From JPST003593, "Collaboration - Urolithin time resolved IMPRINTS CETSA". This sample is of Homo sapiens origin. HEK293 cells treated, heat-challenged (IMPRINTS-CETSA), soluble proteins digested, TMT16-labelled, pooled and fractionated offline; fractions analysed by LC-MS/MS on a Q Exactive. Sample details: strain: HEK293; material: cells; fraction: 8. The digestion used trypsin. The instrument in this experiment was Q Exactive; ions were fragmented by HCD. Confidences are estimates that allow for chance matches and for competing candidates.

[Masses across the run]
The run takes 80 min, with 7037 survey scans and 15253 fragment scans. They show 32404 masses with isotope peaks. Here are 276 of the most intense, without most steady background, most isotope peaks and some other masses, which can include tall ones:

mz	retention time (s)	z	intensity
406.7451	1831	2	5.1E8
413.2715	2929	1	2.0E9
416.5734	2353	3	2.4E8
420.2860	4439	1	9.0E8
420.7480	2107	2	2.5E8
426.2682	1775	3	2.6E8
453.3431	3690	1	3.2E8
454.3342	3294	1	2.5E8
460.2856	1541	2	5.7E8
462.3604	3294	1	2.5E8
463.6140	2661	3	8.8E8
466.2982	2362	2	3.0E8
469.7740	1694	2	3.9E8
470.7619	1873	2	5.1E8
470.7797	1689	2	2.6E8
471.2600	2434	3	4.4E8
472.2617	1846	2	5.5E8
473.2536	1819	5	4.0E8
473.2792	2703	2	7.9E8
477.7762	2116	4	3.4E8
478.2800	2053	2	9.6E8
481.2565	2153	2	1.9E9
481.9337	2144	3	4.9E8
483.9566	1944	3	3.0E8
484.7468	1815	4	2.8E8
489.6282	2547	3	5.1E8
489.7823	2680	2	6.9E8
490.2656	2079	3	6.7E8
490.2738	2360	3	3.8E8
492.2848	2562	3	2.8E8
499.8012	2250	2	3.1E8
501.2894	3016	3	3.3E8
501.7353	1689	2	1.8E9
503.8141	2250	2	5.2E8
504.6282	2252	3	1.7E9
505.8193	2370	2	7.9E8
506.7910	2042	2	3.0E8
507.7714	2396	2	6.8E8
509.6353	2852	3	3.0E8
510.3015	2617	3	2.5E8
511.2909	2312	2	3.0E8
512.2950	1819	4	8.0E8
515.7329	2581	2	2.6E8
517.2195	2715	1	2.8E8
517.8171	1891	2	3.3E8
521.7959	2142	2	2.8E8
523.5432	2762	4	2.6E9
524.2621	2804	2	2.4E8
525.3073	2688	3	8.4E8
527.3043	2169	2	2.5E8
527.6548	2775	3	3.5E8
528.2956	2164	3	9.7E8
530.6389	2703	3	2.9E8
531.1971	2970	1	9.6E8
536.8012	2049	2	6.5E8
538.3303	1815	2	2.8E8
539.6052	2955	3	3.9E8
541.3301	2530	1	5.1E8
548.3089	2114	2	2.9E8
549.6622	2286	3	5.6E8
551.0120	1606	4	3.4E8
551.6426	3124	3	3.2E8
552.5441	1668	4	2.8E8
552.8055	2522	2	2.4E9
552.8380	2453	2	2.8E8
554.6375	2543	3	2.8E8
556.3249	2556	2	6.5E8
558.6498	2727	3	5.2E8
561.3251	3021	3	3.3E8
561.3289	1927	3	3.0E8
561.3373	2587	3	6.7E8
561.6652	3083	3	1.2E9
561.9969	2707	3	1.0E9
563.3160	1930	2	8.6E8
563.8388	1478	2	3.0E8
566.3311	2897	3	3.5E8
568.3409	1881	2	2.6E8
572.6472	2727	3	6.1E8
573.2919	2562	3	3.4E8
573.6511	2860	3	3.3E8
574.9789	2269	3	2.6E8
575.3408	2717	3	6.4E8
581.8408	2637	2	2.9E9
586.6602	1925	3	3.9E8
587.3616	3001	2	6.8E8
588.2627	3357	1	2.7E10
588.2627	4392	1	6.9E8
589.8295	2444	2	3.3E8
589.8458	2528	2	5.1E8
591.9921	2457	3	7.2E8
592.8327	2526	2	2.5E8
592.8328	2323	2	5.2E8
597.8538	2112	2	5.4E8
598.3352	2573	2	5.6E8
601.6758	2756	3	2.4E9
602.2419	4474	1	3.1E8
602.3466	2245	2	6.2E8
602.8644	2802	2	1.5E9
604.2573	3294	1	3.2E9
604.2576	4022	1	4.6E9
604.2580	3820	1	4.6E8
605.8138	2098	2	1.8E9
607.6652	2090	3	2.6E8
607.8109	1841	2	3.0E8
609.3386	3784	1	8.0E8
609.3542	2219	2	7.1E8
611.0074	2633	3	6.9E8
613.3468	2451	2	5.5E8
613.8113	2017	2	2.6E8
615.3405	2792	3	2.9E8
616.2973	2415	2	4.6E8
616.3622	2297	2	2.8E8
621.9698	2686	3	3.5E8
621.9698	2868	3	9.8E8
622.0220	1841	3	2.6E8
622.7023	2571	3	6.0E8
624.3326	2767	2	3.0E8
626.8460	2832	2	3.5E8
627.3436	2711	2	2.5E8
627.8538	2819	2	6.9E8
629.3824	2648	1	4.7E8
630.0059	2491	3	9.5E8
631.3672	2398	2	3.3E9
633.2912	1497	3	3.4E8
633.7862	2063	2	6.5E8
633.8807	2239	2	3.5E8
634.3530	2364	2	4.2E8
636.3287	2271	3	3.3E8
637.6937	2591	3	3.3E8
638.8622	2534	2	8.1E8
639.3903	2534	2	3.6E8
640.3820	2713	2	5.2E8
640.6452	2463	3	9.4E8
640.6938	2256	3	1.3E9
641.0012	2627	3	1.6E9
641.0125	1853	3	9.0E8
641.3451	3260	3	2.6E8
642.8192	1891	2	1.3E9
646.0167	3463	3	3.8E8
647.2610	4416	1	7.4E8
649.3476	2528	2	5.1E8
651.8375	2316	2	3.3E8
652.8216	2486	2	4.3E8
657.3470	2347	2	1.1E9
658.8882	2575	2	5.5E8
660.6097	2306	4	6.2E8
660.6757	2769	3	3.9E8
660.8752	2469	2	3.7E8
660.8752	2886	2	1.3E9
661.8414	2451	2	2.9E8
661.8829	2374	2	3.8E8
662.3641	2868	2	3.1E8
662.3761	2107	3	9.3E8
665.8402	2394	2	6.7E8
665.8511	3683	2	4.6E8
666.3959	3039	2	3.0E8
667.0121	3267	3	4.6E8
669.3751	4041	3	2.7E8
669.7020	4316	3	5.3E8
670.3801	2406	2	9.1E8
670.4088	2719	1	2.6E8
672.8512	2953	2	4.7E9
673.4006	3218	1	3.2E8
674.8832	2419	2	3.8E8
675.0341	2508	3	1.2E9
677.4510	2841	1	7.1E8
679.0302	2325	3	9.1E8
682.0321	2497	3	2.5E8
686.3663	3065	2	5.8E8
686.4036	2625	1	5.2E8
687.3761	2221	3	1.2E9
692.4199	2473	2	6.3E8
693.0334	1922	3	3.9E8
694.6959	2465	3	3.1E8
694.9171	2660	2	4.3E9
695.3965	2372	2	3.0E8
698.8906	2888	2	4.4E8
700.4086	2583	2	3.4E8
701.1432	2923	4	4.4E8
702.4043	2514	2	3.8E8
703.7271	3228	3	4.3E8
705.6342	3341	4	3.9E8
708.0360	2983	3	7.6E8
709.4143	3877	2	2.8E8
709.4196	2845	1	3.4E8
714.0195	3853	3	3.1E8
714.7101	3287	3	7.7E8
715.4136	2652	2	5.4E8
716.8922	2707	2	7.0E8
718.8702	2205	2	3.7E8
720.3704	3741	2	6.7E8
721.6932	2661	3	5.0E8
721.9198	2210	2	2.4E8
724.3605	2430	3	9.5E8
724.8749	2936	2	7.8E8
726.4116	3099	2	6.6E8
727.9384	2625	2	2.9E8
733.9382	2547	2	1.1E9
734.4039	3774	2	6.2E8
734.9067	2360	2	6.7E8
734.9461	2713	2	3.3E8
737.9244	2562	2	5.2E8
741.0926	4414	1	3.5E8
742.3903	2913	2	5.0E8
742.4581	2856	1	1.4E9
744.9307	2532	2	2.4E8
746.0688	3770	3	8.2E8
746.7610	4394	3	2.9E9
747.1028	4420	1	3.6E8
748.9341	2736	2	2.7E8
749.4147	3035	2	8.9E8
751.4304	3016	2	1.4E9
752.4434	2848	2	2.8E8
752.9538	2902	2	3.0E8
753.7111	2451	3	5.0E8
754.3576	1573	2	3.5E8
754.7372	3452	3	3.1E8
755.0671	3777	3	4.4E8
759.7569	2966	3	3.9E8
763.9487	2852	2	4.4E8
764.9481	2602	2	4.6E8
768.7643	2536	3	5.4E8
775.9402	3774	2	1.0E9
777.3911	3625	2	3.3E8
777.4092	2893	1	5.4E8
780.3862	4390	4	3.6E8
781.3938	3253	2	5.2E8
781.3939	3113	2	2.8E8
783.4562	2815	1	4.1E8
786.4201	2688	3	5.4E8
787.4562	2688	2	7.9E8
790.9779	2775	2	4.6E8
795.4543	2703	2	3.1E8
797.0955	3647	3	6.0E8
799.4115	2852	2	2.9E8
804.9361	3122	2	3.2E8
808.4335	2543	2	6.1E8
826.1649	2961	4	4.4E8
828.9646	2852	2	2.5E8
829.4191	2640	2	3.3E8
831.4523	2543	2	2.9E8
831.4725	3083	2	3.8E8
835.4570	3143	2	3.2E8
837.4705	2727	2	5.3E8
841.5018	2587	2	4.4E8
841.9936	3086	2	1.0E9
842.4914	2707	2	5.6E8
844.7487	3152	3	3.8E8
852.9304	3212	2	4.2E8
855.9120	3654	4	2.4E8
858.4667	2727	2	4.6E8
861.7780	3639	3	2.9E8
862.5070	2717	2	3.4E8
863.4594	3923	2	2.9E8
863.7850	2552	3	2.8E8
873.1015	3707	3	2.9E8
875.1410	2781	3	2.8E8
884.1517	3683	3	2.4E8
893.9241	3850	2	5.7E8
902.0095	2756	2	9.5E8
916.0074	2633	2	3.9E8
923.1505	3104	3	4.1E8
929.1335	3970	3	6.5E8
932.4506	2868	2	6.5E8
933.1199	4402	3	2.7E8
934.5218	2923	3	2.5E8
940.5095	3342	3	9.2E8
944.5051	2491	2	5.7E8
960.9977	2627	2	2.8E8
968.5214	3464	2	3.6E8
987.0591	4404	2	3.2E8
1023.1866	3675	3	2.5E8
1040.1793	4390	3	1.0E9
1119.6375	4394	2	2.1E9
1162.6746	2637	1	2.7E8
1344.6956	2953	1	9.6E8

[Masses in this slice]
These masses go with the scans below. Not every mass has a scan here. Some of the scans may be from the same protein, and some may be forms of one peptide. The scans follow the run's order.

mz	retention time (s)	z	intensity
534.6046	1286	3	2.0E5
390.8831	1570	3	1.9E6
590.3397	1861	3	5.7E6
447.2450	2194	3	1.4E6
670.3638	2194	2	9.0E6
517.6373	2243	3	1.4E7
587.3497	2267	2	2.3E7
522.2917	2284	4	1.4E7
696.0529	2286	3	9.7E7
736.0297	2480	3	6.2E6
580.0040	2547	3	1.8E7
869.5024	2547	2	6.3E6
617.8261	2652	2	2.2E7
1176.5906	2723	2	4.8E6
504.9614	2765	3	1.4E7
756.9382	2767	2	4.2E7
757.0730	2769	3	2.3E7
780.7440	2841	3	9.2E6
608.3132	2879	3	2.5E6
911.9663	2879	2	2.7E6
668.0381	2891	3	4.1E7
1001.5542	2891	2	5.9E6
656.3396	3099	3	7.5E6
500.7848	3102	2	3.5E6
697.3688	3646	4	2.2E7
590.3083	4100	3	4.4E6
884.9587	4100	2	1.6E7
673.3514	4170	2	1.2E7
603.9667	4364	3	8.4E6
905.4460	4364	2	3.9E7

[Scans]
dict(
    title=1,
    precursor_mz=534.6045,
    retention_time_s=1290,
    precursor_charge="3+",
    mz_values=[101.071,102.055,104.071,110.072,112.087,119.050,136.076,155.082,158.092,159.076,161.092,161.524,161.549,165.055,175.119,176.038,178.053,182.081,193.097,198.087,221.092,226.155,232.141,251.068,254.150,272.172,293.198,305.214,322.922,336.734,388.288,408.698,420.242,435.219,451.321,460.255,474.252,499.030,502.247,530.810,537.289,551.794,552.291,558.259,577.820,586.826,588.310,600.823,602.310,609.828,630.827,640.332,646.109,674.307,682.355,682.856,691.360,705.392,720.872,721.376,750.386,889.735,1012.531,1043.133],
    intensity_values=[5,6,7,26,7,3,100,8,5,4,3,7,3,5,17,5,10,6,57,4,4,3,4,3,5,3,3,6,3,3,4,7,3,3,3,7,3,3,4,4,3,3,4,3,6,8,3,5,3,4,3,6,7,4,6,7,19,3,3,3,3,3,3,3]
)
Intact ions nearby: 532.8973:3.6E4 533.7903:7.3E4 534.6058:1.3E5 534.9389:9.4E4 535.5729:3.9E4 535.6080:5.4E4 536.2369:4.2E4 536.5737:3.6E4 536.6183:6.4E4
Peptide: unassigned

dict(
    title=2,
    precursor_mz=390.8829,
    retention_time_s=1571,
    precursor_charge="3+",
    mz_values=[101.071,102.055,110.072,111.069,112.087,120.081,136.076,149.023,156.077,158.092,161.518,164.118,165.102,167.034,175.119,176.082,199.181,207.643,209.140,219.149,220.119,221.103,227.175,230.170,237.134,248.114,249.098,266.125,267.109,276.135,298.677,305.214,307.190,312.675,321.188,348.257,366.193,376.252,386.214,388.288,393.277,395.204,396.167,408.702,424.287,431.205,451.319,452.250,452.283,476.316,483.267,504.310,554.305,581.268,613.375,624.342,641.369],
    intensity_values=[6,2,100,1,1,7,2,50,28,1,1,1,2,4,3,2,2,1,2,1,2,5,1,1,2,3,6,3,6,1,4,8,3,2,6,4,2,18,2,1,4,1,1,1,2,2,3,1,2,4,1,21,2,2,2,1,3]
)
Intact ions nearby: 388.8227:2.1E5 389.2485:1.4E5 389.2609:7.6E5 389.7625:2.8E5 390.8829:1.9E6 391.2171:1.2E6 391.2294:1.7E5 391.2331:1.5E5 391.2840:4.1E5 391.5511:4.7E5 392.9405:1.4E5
Peptide: (+304.21)-AQHVFQH (probable)
Peak annotations:
- 101.071: immonium Q
- 110.072: immonium H
- 120.081: immonium F
- 156.077: y1
- 209.140: HV-CO internal
- 237.134: HV internal
- 266.125: y2-H2O
- 267.109: y2-NH3
- 276.135: FQ internal
- 305.214: cleaved tag
- 312.675: b3-NH3^2
- 321.188: b3^2
- 348.257: a1
- 376.252: b1
- 431.205: y3
- 476.316: a2
- 504.310: b2
- 613.375: a3
- 624.342: b3-NH3
- 641.369: b3

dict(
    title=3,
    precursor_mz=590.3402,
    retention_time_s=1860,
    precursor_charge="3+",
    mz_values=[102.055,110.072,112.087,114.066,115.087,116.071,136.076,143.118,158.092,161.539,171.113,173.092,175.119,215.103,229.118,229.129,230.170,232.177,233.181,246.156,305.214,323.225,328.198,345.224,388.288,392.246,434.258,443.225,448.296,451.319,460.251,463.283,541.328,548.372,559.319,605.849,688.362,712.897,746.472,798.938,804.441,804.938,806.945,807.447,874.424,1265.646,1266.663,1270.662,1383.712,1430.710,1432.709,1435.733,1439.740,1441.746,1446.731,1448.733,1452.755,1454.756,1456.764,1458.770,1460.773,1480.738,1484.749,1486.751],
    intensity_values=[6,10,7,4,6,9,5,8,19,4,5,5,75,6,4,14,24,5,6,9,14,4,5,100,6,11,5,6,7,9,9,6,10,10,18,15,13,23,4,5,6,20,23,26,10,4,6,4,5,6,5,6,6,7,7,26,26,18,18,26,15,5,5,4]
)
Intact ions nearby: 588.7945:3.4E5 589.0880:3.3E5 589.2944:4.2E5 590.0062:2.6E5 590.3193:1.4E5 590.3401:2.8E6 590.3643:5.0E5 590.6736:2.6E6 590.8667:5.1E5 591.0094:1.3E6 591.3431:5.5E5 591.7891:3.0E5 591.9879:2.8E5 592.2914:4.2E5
Peptide: (+304.21)-SAK(+304.21)GEEVDVAR (confident)
Peak annotations:
- 102.055: immonium E
- 112.087: immonium R-NH3
- 143.118: VA-CO internal
- 158.092: y1-NH3
- 171.113: VA internal
- 175.119: y1
- 215.103: VD internal
- 229.118: EV internal
- 229.129: y2-NH3
- 246.156: y2
- 305.214: cleaved tag
- 328.198: y3-NH3
- 345.224: y3
- 392.246: b1
- 443.225: y4-NH3
- 448.296: b3^2
- 460.251: y4
- 463.283: b2
- 541.328: b5^2
- 559.319: y5
- 605.849: b6^2
- 688.362: y6
- 712.897: b8^2
- 874.424: y8

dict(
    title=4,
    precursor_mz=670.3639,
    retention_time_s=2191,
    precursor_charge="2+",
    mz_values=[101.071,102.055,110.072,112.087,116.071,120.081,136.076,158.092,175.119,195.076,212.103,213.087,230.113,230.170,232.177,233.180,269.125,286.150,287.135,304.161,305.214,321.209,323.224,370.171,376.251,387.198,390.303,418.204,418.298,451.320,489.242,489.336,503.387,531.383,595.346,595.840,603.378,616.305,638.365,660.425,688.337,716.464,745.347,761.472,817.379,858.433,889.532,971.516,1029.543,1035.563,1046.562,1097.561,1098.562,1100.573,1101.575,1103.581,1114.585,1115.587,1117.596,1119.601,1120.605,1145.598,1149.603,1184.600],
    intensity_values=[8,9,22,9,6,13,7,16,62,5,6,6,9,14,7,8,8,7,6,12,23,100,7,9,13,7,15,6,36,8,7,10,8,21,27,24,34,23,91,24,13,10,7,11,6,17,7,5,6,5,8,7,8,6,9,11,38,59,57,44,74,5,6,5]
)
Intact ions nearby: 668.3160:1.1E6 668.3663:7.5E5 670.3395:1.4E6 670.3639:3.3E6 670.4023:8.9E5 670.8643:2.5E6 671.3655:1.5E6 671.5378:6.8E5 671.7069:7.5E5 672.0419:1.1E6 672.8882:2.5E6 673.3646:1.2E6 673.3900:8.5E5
Peptide: (+304.21)-LIETQM(+15.99)ER (confident)
Peak annotations:
- 101.071: immonium Q
- 102.055: immonium E
- 112.087: immonium R-NH3
- 158.092: y1-NH3
- 175.119: y1
- 286.150: y2-H2O
- 287.135: y2-NH3
- 304.161: y2
- 305.214: cleaved tag
- 387.198: y3-CH4SO
- 390.303: a1
- 418.298: b1
- 503.387: a2
- 531.383: b2
- 616.305: y5-CH4SO
- 638.365: precursor-CH4SO^2
- 660.425: b3
- 745.347: y6-CH4SO
- 761.472: b4
- 858.433: y7-CH4SO
- 889.532: b5

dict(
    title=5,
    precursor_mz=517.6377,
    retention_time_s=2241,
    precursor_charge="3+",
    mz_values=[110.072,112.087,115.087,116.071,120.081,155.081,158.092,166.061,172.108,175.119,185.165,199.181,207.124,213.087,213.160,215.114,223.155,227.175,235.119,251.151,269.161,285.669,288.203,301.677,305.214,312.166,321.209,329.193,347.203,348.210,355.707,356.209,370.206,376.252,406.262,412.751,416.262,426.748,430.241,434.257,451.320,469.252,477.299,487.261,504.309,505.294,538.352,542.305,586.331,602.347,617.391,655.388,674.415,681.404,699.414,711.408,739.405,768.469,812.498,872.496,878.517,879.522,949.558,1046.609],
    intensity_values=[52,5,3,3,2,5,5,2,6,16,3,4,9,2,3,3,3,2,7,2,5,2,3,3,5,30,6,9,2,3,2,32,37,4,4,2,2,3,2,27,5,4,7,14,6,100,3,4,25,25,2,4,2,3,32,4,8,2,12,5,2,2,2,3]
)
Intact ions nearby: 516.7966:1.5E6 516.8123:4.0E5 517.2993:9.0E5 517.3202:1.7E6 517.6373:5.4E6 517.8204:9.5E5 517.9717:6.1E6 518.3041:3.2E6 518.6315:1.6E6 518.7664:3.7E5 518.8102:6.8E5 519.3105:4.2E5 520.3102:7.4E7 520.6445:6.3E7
Peptide: (+304.21)-EAPHIIVGTPGR (confident)
Peak annotations:
- 110.072: immonium H
- 112.087: immonium R-NH3
- 155.081: PG internal
- 158.092: y1-NH3
- 175.119: y1
- 185.165: IV-CO internal
- 199.181: II-CO internal
- 207.124: PH-CO internal
- 213.160: IV internal
- 215.114: y2-NH3
- 223.155: HI-CO internal
- 227.175: II internal
- 235.119: PH internal
- 251.151: HI internal
- 305.214: cleaved tag
- 312.166: y3-NH3
- 329.193: y3
- 370.206: b4^2
- 406.262: a1
- 426.748: b5^2
- 430.241: y4
- 434.257: b1
- 469.252: y5-H2O
- 477.299: a2
- 487.261: y5
- 505.294: b2
- 586.331: y6
- 602.347: b3
- 681.404: y7-H2O
- 699.414: y7
- 711.408: a4
- 739.405: b4
- 812.498: y8
- 949.558: y9
- 1046.609: y10

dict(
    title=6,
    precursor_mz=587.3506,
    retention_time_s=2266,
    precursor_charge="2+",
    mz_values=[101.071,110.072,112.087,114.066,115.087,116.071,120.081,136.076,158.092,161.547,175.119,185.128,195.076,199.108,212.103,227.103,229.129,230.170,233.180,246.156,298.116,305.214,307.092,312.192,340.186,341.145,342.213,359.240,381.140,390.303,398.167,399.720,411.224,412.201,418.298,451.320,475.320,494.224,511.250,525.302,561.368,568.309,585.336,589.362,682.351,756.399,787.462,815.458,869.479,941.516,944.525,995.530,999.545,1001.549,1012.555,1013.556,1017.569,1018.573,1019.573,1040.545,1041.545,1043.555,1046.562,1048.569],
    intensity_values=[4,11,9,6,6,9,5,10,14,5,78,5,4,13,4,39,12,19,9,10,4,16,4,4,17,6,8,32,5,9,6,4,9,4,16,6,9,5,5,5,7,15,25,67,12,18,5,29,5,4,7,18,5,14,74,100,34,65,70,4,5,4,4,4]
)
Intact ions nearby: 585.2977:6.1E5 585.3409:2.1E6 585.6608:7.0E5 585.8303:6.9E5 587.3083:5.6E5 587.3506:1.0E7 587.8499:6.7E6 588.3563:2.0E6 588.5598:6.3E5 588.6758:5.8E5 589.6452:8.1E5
Peptide: (+304.21)-LGNPEIAR (confident)
Peak annotations:
- 112.087: immonium R-NH3
- 158.092: y1-NH3
- 175.119: y1
- 229.129: y2-NH3
- 246.156: y2
- 305.214: cleaved tag
- 340.186: PEI internal
- 341.145: NPE internal
- 342.213: y3-NH3
- 359.240: y3
- 390.303: a1
- 398.167: GNPE internal
- 411.224: PEIA internal
- 418.298: b1
- 475.320: b2
- 561.368: a3
- 568.309: y5-NH3
- 585.336: y5
- 589.362: b3
- 682.351: y6-NH3
- 756.399: y7
- 787.462: a5
- 815.458: b5

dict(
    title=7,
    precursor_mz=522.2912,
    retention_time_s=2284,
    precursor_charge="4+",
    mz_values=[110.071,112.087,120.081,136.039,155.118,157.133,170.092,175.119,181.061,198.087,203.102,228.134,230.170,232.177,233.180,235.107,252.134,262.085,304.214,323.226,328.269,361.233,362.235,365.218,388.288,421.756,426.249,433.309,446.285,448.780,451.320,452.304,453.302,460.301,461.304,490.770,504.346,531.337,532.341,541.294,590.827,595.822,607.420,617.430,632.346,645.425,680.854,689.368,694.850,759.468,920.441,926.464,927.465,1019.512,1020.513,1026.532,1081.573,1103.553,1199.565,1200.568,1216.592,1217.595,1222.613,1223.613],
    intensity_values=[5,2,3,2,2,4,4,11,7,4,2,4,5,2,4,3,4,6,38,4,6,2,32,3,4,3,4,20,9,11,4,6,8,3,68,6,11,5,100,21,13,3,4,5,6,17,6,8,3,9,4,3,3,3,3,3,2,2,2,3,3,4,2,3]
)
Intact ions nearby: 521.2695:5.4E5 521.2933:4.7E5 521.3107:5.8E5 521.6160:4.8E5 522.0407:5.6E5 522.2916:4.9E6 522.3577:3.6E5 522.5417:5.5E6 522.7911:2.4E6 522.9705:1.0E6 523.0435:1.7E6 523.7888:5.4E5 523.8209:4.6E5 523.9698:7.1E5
Peptide: (+304.21)-GVAINM(+15.99)VTEEDK(+304.21)R (confident)
Peak annotations:
- 112.087: immonium R-NH3
- 175.119: y1
- 228.134: IN internal
- 262.085: NM(+15.99) internal
- 304.214: y2^2
- 362.235: b1
- 426.249: y4^2
- 433.309: a2
- 461.304: b2
- 490.770: y5^2
- 504.346: a3
- 532.341: b3
- 541.294: y6^2
- 590.827: y7^2
- 607.420: y2
- 617.430: a4
- 645.425: b4
- 759.468: b5
- 1081.573: y6

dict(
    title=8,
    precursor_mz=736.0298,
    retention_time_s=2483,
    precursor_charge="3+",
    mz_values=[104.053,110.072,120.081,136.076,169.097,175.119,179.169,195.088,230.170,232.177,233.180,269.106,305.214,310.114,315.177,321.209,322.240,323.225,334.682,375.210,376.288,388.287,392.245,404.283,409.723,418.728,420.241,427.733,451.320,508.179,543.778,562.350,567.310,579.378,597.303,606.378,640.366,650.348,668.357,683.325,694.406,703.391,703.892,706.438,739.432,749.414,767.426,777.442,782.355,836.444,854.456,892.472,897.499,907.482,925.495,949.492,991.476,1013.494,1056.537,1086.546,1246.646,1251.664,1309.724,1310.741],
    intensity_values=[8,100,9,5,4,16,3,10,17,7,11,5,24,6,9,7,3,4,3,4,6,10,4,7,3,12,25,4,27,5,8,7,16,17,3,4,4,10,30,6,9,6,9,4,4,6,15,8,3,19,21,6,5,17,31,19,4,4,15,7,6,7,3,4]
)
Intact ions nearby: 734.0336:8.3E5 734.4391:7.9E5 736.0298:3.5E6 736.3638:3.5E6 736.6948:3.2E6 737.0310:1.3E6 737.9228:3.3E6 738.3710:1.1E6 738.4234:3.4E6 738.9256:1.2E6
Peptide: (+304.21)-DFTVSAMHGDM(+15.99)DQK(+304.21) (confident)
Peak annotations:
- 104.053: immonium M
- 110.072: immonium H
- 120.081: immonium F
- 195.088: HG internal
- 269.106: MH internal
- 305.214: cleaved tag
- 310.114: HGD internal
- 392.245: a1
- 420.241: b1
- 451.320: y1
- 562.350: y2-NH3
- 567.310: b2
- 579.378: y2
- 597.303: b8^2
- 640.366: a3
- 650.348: b3-H2O
- 668.357: b3
- 683.325: b10^2
- 694.406: y3
- 739.432: a4
- 749.414: b4-H2O
- 767.426: b4
- 777.442: y4-CH4SO
- 836.444: b5-H2O
- 854.456: b5
- 892.472: y5-CH4SO
- 897.499: a6
- 907.482: b6-H2O
- 925.495: b6
- 949.492: y6-CH4SO
- 1013.494: y6
- 1056.537: b7
- 1086.546: y7-CH4SO

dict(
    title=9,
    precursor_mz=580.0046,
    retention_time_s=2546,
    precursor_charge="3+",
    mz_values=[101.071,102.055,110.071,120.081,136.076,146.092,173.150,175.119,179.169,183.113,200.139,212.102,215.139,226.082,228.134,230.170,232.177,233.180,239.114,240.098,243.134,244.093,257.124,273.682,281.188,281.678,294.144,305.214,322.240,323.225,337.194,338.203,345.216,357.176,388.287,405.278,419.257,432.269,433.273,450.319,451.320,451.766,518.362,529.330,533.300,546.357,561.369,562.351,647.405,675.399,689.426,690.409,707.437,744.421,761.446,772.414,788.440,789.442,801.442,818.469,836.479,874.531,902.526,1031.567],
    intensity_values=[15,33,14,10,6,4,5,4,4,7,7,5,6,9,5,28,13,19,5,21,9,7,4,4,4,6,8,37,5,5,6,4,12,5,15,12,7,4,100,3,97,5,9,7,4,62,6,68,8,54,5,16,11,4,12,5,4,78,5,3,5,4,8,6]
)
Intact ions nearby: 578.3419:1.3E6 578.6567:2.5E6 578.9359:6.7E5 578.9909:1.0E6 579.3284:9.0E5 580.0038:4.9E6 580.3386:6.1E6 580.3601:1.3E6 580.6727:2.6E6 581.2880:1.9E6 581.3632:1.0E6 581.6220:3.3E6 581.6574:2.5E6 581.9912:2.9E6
Peptide: (+304.21)-QLENLEQQK(+304.21) (confident)
Peak annotations:
- 101.071: immonium Q
- 102.055: immonium E
- 200.139: NL-CO internal
- 215.139: LE-CO internal
- 226.082: EN-H2O internal
- 228.134: NL internal
- 243.134: LE internal
- 244.093: EN internal
- 257.124: QQ internal
- 281.678: y2-NH3^2
- 305.214: cleaved tag
- 357.176: LEN internal
- 405.278: a1
- 433.273: b1
- 451.320: y1
- 518.362: a2
- 529.330: b2-NH3
- 546.357: b2
- 561.369: y2-H2O
- 562.351: y2-NH3
- 647.405: a3
- 675.399: b3
- 689.426: y3-H2O
- 690.409: y3-NH3
- 707.437: y3
- 761.446: a4
- 772.414: b4-NH3
- 789.442: b4
- 818.469: y4-H2O
- 836.479: y4
- 874.531: a5
- 902.526: b5
- 1031.567: b6

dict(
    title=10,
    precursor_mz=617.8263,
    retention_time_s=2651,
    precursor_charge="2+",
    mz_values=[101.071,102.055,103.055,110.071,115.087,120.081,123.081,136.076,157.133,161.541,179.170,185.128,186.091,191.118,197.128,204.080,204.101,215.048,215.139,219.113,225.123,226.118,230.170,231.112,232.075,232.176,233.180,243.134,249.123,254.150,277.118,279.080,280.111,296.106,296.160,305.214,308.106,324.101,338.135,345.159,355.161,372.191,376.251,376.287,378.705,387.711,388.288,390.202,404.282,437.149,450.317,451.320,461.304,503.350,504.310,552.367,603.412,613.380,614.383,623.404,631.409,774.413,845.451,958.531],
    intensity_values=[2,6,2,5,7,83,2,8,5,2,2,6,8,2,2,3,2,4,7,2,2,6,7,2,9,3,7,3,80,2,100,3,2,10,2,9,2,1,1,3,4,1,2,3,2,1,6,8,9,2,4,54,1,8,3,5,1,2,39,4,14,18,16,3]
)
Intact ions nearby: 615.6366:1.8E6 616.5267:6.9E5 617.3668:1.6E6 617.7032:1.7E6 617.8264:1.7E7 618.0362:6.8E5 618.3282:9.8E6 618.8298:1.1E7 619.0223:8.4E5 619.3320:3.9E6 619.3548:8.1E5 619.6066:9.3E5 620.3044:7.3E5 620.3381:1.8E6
Peptide: FEIAC(+57.02)YK(+304.21) (probable)
Peak annotations:
- 102.055: immonium E
- 120.081: immonium F
- 136.076: immonium Y
- 157.133: IA-CO internal
- 185.128: IA internal
- 204.080: AC(+57.02)-CO internal
- 215.139: EI-CO internal
- 225.123: EI-H2O internal
- 232.075: AC(+57.02) internal
- 243.134: EI internal
- 249.123: a2
- 277.118: b2
- 296.106: C(+57.02)Y-CO internal
- 305.214: cleaved tag
- 324.101: C(+57.02)Y internal
- 345.159: IAC(+57.02) internal
- 372.191: b3-H2O
- 390.202: b3
- 451.320: y1
- 614.383: y2
- 774.413: y3
- 845.451: y4
- 958.531: y5

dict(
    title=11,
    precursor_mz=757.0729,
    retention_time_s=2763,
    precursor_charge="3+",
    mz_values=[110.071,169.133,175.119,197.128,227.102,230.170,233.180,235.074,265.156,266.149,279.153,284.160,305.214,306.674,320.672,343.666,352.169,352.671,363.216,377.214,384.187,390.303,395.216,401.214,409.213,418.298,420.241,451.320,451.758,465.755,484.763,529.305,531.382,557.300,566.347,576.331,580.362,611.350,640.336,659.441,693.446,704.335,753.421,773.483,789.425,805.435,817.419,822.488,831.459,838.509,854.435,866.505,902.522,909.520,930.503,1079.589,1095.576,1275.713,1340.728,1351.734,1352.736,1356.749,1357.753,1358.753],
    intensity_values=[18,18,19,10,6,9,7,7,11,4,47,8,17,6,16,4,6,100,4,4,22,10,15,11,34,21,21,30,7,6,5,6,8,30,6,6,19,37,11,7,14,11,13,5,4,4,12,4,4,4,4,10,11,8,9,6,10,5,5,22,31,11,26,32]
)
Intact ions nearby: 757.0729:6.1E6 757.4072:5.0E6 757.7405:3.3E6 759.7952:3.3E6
Peptide: (+304.21)-DHM(+15.99)LIPVSM(+15.99)SELEK(+304.21) (confident)
Peak annotations:
- 110.071: immonium H
- 169.133: PV-CO internal
- 197.128: PV internal
- 235.074: SM(+15.99) internal
- 266.149: PVS-H2O internal
- 279.153: b2^2
- 284.160: PVS internal
- 305.214: cleaved tag
- 343.666: b3-H2O^2
- 352.671: b3^2
- 409.213: b4^2
- 420.241: b1
- 451.320: y1
- 465.755: b5^2
- 529.305: a2
- 557.300: b2
- 580.362: y2
- 640.336: b3-CH4SO
- 693.446: y3
- 704.335: b3
- 753.421: b4-CH4SO
- 789.425: a4
- 817.419: b4
- 822.488: y4
- 866.505: b5-CH4SO
- 909.520: y5
- 930.503: b5
- 1079.589: y7-CH4SO
- 1275.713: y9-CH4SO

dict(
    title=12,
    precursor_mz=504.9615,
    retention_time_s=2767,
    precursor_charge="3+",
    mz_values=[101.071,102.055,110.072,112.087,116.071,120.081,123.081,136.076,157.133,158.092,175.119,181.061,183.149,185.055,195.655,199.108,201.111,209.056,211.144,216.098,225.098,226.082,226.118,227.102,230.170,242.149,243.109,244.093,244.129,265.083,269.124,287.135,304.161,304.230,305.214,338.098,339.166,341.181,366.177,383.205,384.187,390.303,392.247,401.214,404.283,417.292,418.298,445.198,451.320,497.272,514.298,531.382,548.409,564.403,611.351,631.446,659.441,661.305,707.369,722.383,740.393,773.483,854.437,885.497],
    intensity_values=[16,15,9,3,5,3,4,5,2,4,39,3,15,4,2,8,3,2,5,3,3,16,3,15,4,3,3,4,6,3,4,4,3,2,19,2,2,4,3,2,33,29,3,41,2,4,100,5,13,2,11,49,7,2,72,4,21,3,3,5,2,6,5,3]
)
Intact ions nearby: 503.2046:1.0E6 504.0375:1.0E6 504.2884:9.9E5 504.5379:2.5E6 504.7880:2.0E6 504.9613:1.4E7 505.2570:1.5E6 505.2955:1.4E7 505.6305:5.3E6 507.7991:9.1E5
Peptide: (+304.21)-ILQNEPLPER (confident)
Peak annotations:
- 101.071: immonium Q
- 102.055: immonium E
- 112.087: immonium R-NH3
- 158.092: y1-NH3
- 175.119: y1
- 183.149: PL-CO internal
- 199.108: EP-CO internal
- 201.111: y3^2
- 211.144: PL internal
- 216.098: NE-CO internal
- 226.082: NE-H2O internal
- 227.102: EP internal
- 242.149: LQ internal
- 243.109: QN internal
- 244.093: NE internal
- 287.135: y2-NH3
- 304.161: y2
- 305.214: cleaved tag
- 383.205: y3-H2O
- 384.187: y3-NH3
- 390.303: a1
- 401.214: y3
- 418.298: b1
- 497.272: y4-NH3
- 514.298: y4
- 531.382: b2
- 611.351: y5
- 631.446: a3
- 659.441: b3
- 722.383: y6-H2O
- 740.393: y6
- 773.483: b4
- 854.437: y7
- 885.497: b5-NH3

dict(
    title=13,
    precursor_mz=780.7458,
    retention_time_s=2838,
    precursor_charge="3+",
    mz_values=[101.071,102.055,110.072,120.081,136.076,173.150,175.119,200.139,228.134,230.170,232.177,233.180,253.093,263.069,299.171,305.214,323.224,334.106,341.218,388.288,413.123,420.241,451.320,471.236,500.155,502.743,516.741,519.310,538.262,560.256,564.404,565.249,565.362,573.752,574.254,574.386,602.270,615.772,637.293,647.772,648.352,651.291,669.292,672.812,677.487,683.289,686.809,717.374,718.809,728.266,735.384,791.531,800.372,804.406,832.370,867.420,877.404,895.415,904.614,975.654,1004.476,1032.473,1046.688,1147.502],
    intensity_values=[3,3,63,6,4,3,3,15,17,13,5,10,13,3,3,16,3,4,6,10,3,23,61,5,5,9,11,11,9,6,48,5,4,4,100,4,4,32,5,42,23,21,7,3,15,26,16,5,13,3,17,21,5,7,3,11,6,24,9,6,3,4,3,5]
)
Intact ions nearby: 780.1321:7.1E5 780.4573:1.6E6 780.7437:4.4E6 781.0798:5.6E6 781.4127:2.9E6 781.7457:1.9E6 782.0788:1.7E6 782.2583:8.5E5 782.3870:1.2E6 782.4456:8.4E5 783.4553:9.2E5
Peptide: (+304.21)-DVESC(+57.02)HDM(+15.99)AALNILK(+304.21) (confident)
Peak annotations:
- 102.055: immonium E
- 110.072: immonium H
- 200.139: LN-CO internal
- 228.134: LN internal
- 253.093: HD internal
- 263.069: DM(+15.99) internal
- 299.171: ALN internal
- 305.214: cleaved tag
- 334.106: DM(+15.99)A internal
- 341.218: LNI internal
- 413.123: C(+57.02)HD internal
- 420.241: b1
- 451.320: y1
- 500.155: SC(+57.02)HD internal
- 516.741: b6^2
- 519.310: b2
- 564.404: y2
- 565.249: b7-H2O^2
- 574.254: b7^2
- 647.772: b8^2
- 648.352: b3
- 677.487: y3
- 683.289: b9^2
- 717.374: b4-H2O
- 718.809: b10^2
- 735.384: b4
- 791.531: y4
- 832.370: b12^2
- 867.420: a5
- 877.404: b5-H2O
- 895.415: b5
- 904.614: y5
- 975.654: y6
- 1004.476: a6
- 1032.473: b6
- 1046.688: y7
- 1147.502: b7

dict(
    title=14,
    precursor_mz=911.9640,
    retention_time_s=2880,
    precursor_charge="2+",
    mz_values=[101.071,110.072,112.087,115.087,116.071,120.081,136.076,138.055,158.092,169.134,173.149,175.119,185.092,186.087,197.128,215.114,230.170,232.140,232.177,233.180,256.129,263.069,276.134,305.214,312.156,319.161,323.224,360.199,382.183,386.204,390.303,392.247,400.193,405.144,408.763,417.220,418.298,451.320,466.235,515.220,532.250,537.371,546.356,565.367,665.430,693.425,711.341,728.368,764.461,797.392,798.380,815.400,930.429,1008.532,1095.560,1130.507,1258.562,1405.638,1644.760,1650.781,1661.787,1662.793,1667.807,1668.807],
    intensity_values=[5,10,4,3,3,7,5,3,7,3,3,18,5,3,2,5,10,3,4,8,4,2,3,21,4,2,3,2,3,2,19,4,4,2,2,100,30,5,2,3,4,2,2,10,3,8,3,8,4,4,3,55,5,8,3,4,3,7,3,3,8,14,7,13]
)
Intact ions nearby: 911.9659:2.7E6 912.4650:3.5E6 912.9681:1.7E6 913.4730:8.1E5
Peptide: (+304.21)-LFQAEDSPVDGQGR (confident)
Peak annotations:
- 101.071: immonium Q
- 112.087: immonium R-NH3
- 120.081: immonium F
- 158.092: y1-NH3
- 169.134: PV-CO internal
- 175.119: y1
- 185.092: SP internal
- 186.087: GQ internal
- 197.128: PV internal
- 215.114: y2-NH3
- 232.140: y2
- 276.134: FQ internal
- 305.214: cleaved tag
- 312.156: PVD internal
- 360.199: y3
- 390.303: a1
- 400.193: y4-NH3
- 417.220: y4
- 418.298: b1
- 515.220: y5-NH3
- 532.250: y5
- 537.371: a2
- 565.367: b2
- 665.430: a3
- 693.425: b3
- 711.341: y7-NH3
- 728.368: y7
- 764.461: b4
- 797.392: y8-H2O
- 798.380: y8-NH3
- 815.400: y8
- 930.429: y9
- 1008.532: b6
- 1095.560: b7
- 1130.507: y11
- 1258.562: y12
- 1405.638: y13

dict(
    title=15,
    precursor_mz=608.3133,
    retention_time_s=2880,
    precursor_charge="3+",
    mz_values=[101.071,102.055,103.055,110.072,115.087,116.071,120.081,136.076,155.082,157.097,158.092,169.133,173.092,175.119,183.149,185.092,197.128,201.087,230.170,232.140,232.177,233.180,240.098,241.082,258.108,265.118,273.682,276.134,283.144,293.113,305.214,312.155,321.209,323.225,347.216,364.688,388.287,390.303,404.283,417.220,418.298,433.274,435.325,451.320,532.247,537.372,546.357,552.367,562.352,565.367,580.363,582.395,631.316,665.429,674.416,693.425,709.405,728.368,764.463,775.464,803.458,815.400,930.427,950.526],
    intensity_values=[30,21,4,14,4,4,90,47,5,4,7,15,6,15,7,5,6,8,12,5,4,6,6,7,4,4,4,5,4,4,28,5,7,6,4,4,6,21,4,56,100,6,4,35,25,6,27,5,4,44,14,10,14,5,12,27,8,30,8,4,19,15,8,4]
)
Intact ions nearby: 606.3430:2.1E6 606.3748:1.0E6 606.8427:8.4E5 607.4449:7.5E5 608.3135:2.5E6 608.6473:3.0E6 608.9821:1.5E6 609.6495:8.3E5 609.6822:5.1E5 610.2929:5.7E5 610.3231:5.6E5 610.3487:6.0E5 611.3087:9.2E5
Same neutral mass as scan 14, in a different charge state and at about the same time. Shared peaks include scan 14's b4, y1, y2, y4, y5, y7, y8 and y9.
Peptide: (+304.21)-LFQAEDSPVDGQGR (confident)
Peak annotations:
- 101.071: immonium Q
- 102.055: immonium E
- 120.081: immonium F
- 157.097: SP-CO internal
- 158.092: y1-NH3
- 169.133: PV-CO internal
- 173.092: AE-CO internal
- 175.119: y1
- 185.092: SP internal
- 197.128: PV internal
- 201.087: AE internal
- 232.140: y2
- 276.134: FQ internal
- 305.214: cleaved tag
- 312.155: PVD internal
- 364.688: y7^2
- 390.303: a1
- 417.220: y4
- 418.298: b1
- 532.247: y5
- 537.372: a2
- 565.367: b2
- 631.316: y6
- 665.429: a3
- 693.425: b3
- 728.368: y7
- 764.463: b4
- 815.400: y8
- 930.427: y9
Probably co-isolated: (+304.21)-LQQEFYEEK(+304.21) [z=3] - y1 451.320, b2 546.357, y2 580.363, b3 674.416, y3 709.405, b4 803.458, b5 950.526

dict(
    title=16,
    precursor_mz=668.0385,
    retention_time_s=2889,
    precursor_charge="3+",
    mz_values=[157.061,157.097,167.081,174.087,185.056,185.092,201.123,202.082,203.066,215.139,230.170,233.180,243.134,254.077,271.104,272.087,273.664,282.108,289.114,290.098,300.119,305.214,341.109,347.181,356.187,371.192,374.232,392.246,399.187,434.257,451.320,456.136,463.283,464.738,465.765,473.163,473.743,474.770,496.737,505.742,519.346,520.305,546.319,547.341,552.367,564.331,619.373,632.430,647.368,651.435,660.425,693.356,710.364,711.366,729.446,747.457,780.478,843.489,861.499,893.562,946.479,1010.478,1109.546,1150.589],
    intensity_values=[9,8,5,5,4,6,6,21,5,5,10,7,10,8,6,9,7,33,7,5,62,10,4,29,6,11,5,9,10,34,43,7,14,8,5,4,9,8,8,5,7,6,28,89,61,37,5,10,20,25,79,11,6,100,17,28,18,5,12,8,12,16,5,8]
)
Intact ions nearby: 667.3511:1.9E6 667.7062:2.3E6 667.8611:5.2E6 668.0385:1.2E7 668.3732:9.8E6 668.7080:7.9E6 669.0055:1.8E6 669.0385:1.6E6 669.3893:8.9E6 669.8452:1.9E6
Peptide: (+304.21)-SATM(+15.99)PSDVLEVTK(+304.21) (confident)
Peak annotations:
- 282.108: PSD-H2O internal
- 300.119: PSD internal
- 305.214: cleaved tag
- 392.246: b1
- 399.187: PSDV internal
- 451.320: y1
- 463.283: b2
- 546.319: b3-H2O
- 552.367: y2
- 564.331: b3
- 647.368: b4-CH4SO
- 651.435: y3
- 693.356: b4-H2O
- 711.366: b4
- 780.478: y4
- 893.562: y5
- 946.479: b7-CH4SO
- 1010.478: b7
- 1109.546: b8

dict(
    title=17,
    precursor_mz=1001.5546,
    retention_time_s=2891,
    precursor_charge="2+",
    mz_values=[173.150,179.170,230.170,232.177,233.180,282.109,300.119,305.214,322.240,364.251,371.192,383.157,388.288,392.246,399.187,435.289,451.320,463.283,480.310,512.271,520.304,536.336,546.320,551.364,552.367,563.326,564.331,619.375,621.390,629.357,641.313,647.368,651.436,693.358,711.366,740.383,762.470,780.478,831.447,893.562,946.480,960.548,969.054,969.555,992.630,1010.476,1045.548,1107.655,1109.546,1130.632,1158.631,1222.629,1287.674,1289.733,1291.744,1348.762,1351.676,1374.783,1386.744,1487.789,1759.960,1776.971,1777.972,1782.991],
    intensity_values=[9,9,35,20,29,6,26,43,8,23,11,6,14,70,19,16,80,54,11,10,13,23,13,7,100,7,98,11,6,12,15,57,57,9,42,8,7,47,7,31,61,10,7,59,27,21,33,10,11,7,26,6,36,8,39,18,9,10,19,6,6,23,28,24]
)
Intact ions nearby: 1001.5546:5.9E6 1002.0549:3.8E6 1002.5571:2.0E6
The same neutral mass as scan 16, in a different charge state and at about the same time. Recurring here: scan 16's b4, b7, b8, y1, y2, y3, y4 and y5.
Peptide: (+304.21)-SATM(+15.99)PSDVLEVTK(+304.21) (confident)
Peak annotations:
- 282.109: PSD-H2O internal
- 300.119: PSD internal
- 305.214: cleaved tag
- 364.251: a1
- 392.246: b1
- 399.187: PSDV internal
- 435.289: a2
- 451.320: y1
- 463.283: b2
- 512.271: PSDVL internal
- 536.336: a3
- 546.320: b3-H2O
- 552.367: y2
- 564.331: b3
- 641.313: PSDVLE internal
- 647.368: b4-CH4SO
- 651.436: y3
- 693.358: b4-H2O
- 711.366: b4
- 762.470: y4-H2O
- 780.478: y4
- 831.447: b6-CH4SO
- 893.562: y5
- 946.480: b7-CH4SO
- 969.555: precursor-CH4SO^2
- 992.630: y6
- 1010.476: b7
- 1045.548: b8-CH4SO
- 1107.655: y7
- 1109.546: b8
- 1158.631: b9-CH4SO
- 1222.629: b9
- 1287.674: b10-CH4SO
- 1291.744: y9
- 1351.676: b10
- 1374.783: y10-CH4SO
- 1386.744: b11-CH4SO
- 1487.789: b12-CH4SO

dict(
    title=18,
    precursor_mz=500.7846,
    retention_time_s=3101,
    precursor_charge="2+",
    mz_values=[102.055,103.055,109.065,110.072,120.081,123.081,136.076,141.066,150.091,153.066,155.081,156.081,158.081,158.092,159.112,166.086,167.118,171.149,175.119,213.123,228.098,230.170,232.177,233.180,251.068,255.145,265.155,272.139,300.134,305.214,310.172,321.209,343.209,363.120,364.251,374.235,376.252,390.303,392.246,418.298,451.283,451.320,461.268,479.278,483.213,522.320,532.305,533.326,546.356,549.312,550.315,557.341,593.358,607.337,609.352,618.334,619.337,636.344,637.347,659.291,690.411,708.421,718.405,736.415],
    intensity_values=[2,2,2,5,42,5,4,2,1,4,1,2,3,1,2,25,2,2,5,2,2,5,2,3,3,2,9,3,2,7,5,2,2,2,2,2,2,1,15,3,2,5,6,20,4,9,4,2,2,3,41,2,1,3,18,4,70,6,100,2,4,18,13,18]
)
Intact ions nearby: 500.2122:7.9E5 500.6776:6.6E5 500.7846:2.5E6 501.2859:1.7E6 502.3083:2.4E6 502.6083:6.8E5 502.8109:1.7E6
Peptide: (+304.21)-SSASVVF (confident)
Peak annotations:
- 120.081: immonium F
- 166.086: y1
- 265.155: y2
- 305.214: cleaved tag
- 364.251: a1
- 392.246: b1
- 451.283: a2
- 461.268: b2-H2O
- 479.278: b2
- 522.320: a3
- 532.305: b3-H2O
- 550.315: b3
- 609.352: a4
- 619.337: b4-H2O
- 637.347: b4
- 708.421: a5
- 718.405: b5-H2O
- 736.415: b5

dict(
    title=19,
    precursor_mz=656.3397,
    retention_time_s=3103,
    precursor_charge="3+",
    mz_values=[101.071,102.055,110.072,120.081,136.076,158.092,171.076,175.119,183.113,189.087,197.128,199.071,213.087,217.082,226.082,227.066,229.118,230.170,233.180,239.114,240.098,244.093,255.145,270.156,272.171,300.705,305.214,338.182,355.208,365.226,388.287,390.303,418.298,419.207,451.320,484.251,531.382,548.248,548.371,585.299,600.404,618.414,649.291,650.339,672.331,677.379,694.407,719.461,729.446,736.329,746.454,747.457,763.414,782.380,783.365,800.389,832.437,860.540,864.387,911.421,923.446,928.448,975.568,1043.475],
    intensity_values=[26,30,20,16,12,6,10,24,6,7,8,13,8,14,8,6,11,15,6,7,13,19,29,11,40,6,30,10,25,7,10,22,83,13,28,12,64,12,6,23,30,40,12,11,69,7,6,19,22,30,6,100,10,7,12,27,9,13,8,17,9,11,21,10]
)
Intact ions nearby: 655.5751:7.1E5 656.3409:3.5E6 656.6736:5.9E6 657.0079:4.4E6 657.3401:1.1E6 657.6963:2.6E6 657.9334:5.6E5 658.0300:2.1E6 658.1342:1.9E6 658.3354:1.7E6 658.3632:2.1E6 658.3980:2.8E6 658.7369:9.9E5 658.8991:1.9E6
Peptide: (+304.21)-LLSELDQQSTEM(+15.99)PR (confident)
Peak annotations:
- 101.071: immonium Q
- 102.055: immonium E
- 158.092: y1-NH3
- 171.076: ST-H2O internal
- 175.119: y1
- 189.087: ST internal
- 199.071: SE-H2O internal
- 217.082: SE internal
- 229.118: LD internal
- 244.093: DQ internal
- 255.145: y2-NH3
- 272.171: y2
- 305.214: cleaved tag
- 355.208: y3-CH4SO
- 390.303: a1
- 418.298: b1
- 419.207: y3
- 484.251: y4-CH4SO
- 531.382: b2
- 548.248: y4
- 585.299: y5-CH4SO
- 600.404: b3-H2O
- 618.414: b3
- 649.291: y5
- 650.339: precursor-H2O^3
- 672.331: y6-CH4SO
- 719.461: a4
- 729.446: b4-H2O
- 736.329: y6
- 747.457: b4
- 800.389: y7-CH4SO
- 860.540: b5
- 864.387: y7
- 928.448: y8-CH4SO
- 975.568: b6
- 1043.475: y9-CH4SO

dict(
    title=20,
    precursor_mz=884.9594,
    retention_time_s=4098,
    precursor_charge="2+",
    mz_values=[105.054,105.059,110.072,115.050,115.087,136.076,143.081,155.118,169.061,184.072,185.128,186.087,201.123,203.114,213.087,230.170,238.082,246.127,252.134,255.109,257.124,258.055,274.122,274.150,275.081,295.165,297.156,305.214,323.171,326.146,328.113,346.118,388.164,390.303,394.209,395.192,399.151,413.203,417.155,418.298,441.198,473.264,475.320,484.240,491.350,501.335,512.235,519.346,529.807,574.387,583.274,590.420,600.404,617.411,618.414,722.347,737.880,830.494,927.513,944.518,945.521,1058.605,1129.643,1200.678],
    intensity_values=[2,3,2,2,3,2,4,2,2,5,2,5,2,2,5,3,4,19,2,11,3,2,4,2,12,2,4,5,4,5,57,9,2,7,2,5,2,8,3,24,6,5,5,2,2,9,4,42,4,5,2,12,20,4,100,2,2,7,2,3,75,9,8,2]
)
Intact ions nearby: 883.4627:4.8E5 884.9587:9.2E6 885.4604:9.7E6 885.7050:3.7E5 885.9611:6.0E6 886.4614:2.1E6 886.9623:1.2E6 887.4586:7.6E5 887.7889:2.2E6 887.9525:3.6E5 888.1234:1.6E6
Peptide: (+304.21)-LTVPDDIAANC(+57.02)IY (confident)
Peak annotations:
- 115.087: AA-CO internal
- 136.076: immonium Y
- 143.081: AA internal
- 185.128: IA internal
- 186.087: AN internal
- 201.123: TV internal
- 213.087: PD internal
- 246.127: C(+57.02)I-CO internal
- 257.124: AAN internal
- 274.122: C(+57.02)I internal
- 275.081: NC(+57.02) internal
- 295.165: y2
- 305.214: cleaved tag
- 328.113: PDD internal
- 346.118: ANC(+57.02) internal
- 388.164: NC(+57.02)I internal
- 390.303: a1
- 413.203: TVPD internal
- 417.155: AANC(+57.02) internal
- 418.298: b1
- 441.198: PDDI internal
- 491.350: a2
- 501.335: b2-H2O
- 512.235: PDDIA internal
- 519.346: b2
- 583.274: PDDIAA internal
- 590.420: a3
- 600.404: b3-H2O
- 618.414: b3
- 830.494: b5
- 927.513: b6-H2O
- 945.521: b6
- 1058.605: b7
- 1129.643: b8
- 1200.678: b9

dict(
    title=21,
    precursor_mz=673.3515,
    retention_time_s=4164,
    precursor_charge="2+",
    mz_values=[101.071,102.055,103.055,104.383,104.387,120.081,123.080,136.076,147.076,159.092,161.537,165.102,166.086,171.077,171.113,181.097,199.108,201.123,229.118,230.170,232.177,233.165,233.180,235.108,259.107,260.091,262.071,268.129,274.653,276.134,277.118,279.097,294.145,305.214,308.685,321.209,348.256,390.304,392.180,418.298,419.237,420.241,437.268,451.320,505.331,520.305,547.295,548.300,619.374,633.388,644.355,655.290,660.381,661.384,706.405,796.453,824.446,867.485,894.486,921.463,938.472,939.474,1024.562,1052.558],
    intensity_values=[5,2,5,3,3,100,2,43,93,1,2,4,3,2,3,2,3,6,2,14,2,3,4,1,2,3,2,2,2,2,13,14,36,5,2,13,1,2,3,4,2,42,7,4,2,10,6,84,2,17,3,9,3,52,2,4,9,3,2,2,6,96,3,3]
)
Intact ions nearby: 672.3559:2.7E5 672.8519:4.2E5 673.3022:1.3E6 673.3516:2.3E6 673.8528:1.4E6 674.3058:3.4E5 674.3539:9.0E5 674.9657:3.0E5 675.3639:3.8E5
Peptide: (+304.21)-DQIYDIFQ (confident)
Peak annotations:
- 101.071: immonium Q
- 120.081: immonium F
- 136.076: immonium Y
- 147.076: y1
- 201.123: DI-CO internal
- 229.118: DI internal
- 276.134: y2-H2O
- 277.118: y2-NH3
- 279.097: YD internal
- 294.145: y2
- 305.214: cleaved tag
- 392.180: IYD internal
- 420.241: b1
- 520.305: a2
- 548.300: b2
- 633.388: a3
- 644.355: b3-NH3
- 661.384: b3
- 796.453: a4
- 824.446: b4
- 921.463: b5-H2O
- 939.474: b5
- 1024.562: a6
- 1052.558: b6

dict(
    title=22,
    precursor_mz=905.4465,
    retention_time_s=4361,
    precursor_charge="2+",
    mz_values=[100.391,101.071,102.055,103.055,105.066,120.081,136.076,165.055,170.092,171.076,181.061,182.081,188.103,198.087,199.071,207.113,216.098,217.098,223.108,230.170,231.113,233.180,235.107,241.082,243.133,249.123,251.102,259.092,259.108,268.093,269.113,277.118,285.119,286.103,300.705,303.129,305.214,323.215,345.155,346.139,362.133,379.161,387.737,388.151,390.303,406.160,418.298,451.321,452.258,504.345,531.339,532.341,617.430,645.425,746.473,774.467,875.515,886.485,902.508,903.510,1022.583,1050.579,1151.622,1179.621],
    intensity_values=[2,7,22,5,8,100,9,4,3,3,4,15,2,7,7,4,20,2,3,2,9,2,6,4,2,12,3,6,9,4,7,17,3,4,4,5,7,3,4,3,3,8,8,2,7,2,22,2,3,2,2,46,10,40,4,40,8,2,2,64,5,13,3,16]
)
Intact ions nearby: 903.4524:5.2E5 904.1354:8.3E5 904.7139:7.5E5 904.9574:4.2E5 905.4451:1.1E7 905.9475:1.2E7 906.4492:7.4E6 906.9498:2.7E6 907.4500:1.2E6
Peptide: (+304.21)-LNIEEFEFSQSY (confident)
Peak annotations:
- 101.071: immonium Q
- 102.055: immonium E
- 120.081: immonium F
- 136.076: immonium Y
- 182.081: y1
- 188.103: SQ-CO internal
- 198.087: SQ-H2O internal
- 207.113: FS-CO internal
- 216.098: SQ internal
- 217.098: FS-H2O internal
- 235.107: FS internal
- 241.082: EE-H2O internal
- 243.133: IE internal
- 249.123: EF-CO internal
- 251.102: y2-H2O
- 259.092: EE internal
- 259.108: EF-H2O internal
- 269.113: y2
- 277.118: EF internal
- 285.119: SQS-H2O internal
- 303.129: SQS internal
- 305.214: cleaved tag
- 379.161: y3-H2O
- 388.151: EEF-H2O internal
- 390.303: a1
- 406.160: EEF internal
- 418.298: b1
- 504.345: a2
- 532.341: b2
- 617.430: a3
- 645.425: b3
- 746.473: a4
- 774.467: b4
- 875.515: a5
- 886.485: b5-NH3
- 903.510: b5
- 1022.583: a6
- 1050.579: b6
- 1151.622: a7
- 1179.621: b7

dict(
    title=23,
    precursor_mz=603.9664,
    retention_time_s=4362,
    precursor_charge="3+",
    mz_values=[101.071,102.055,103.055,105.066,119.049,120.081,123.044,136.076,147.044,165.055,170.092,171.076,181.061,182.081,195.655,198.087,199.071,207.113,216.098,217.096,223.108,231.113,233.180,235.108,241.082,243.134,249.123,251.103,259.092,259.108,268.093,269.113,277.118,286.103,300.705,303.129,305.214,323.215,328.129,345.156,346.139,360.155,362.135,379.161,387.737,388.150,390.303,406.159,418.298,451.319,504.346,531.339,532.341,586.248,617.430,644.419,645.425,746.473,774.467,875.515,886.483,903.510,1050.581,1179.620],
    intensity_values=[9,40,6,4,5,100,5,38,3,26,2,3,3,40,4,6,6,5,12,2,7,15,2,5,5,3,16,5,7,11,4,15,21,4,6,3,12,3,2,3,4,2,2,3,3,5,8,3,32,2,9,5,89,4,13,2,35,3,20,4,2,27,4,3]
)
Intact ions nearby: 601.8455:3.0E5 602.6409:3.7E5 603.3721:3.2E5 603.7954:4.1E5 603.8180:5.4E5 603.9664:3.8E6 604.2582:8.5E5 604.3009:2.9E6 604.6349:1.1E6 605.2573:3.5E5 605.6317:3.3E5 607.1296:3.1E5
The same neutral mass as scan 22, in a different charge state and at about the same time. Recurring here: that scan's b2, b3, b4, b5, b6, b7, y1 and y2.
Peptide: (+304.21)-LNIEEFEFSQSY (confident)
Peak annotations:
- 101.071: immonium Q
- 102.055: immonium E
- 120.081: immonium F
- 136.076: immonium Y
- 182.081: y1
- 198.087: SQ-H2O internal
- 207.113: FS-CO internal
- 216.098: SQ internal
- 217.096: FS-H2O internal
- 235.108: FS internal
- 241.082: EE-H2O internal
- 243.134: IE internal
- 249.123: EF-CO internal
- 251.103: y2-H2O
- 259.092: EE internal
- 259.108: EF-H2O internal
- 269.113: y2
- 277.118: EF internal
- 303.129: SQS internal
- 305.214: cleaved tag
- 379.161: y3-H2O
- 388.150: EEF-H2O internal
- 390.303: a1
- 406.159: EEF internal
- 418.298: b1
- 504.346: a2
- 532.341: b2
- 617.430: a3
- 645.425: b3
- 746.473: a4
- 774.467: b4
- 875.515: a5
- 886.483: b5-NH3
- 903.510: b5
- 1050.581: b6
- 1179.620: b7

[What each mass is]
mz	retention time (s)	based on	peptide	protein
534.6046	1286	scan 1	unlabelled	-
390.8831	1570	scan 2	(+304.21)-AQHVFQH	BLMH
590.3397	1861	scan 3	(+304.21)-SAK(+304.21)GEEVDVAR	DDAH1
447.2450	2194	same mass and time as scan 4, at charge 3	(+304.21)-LIETQM(+15.99)ER	CNOT3
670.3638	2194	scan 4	(+304.21)-LIETQM(+15.99)ER	CNOT3
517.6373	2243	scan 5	(+304.21)-EAPHIIVGTPGR	EIF4A1
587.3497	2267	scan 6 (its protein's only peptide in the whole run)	(+304.21)-LGNPEIAR	CDKN2C (rests on one peptide)
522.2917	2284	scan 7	(+304.21)-GVAINM(+15.99)VTEEDK(+304.21)R	EIF4A1
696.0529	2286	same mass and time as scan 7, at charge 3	(+304.21)-GVAINM(+15.99)VTEEDK(+304.21)R	EIF4A1
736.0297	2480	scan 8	(+304.21)-DFTVSAMHGDM(+15.99)DQK(+304.21)	EIF4A1
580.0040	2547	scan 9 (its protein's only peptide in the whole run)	(+304.21)-QLENLEQQK(+304.21)	ATP6V1H (rests on one peptide)
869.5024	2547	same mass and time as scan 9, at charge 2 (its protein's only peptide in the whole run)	(+304.21)-QLENLEQQK(+304.21)	ATP6V1H (rests on one peptide)
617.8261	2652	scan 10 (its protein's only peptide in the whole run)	FEIAC(+57.02)YK(+304.21)	SBDS (rests on one peptide)
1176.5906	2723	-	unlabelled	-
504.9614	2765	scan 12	(+304.21)-ILQNEPLPER	STAU1
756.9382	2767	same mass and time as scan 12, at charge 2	(+304.21)-ILQNEPLPER	STAU1
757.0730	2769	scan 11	(+304.21)-DHM(+15.99)LIPVSM(+15.99)SELEK(+304.21)	DDAH1
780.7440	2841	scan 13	(+304.21)-DVESC(+57.02)HDM(+15.99)AALNILK(+304.21)	STAU1
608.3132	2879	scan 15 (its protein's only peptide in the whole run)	(+304.21)-LFQAEDSPVDGQGR	IPO13 (rests on one peptide)
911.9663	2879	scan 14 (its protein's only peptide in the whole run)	(+304.21)-LFQAEDSPVDGQGR	IPO13 (rests on one peptide)
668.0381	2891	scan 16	(+304.21)-SATM(+15.99)PSDVLEVTK(+304.21)	EIF4A1
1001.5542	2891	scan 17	(+304.21)-SATM(+15.99)PSDVLEVTK(+304.21)	EIF4A1
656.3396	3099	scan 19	(+304.21)-LLSELDQQSTEM(+15.99)PR	STAU1
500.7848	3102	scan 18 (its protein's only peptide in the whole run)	(+304.21)-SSASVVF	GET4 (rests on one peptide)
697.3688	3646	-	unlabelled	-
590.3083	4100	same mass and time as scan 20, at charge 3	(+304.21)-LTVPDDIAANC(+57.02)IY	DDAH1
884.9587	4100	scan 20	(+304.21)-LTVPDDIAANC(+57.02)IY	DDAH1
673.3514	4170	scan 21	(+304.21)-DQIYDIFQ	EIF4A1
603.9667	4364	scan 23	(+304.21)-LNIEEFEFSQSY	BLMH
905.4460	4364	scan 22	(+304.21)-LNIEEFEFSQSY	BLMH

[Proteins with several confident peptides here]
- Scans 2, 22 and 23: 2 peptides of Bleomycin hydrolase (BLMH, Q13867). These scans cover residues 49-55 and 90-101 of its 455 residues.
- Scans 3, 11 and 20: 3 peptides of N(G),N(G)-dimethylarginine dimethylaminohydrolase 1 (DDAH1, O94760). These scans cover residues 32-42, 212-224 and 254-267 of its 285 residues.
- Scans 5, 7, 8, 16, 17 and 21: 5 peptides of Eukaryotic initiation factor 4A-I (EIF4A1, P60842). These scans cover residues 150-161, 194-201, 213-225, 296-309 and 370-382 of its 406 residues.
- Scans 12, 13 and 19: 3 peptides of Double-stranded RNA-binding protein Staufen homolog 1 (STAU1, O95793). These scans cover residues 159-168 and 537-565 of its 577 residues.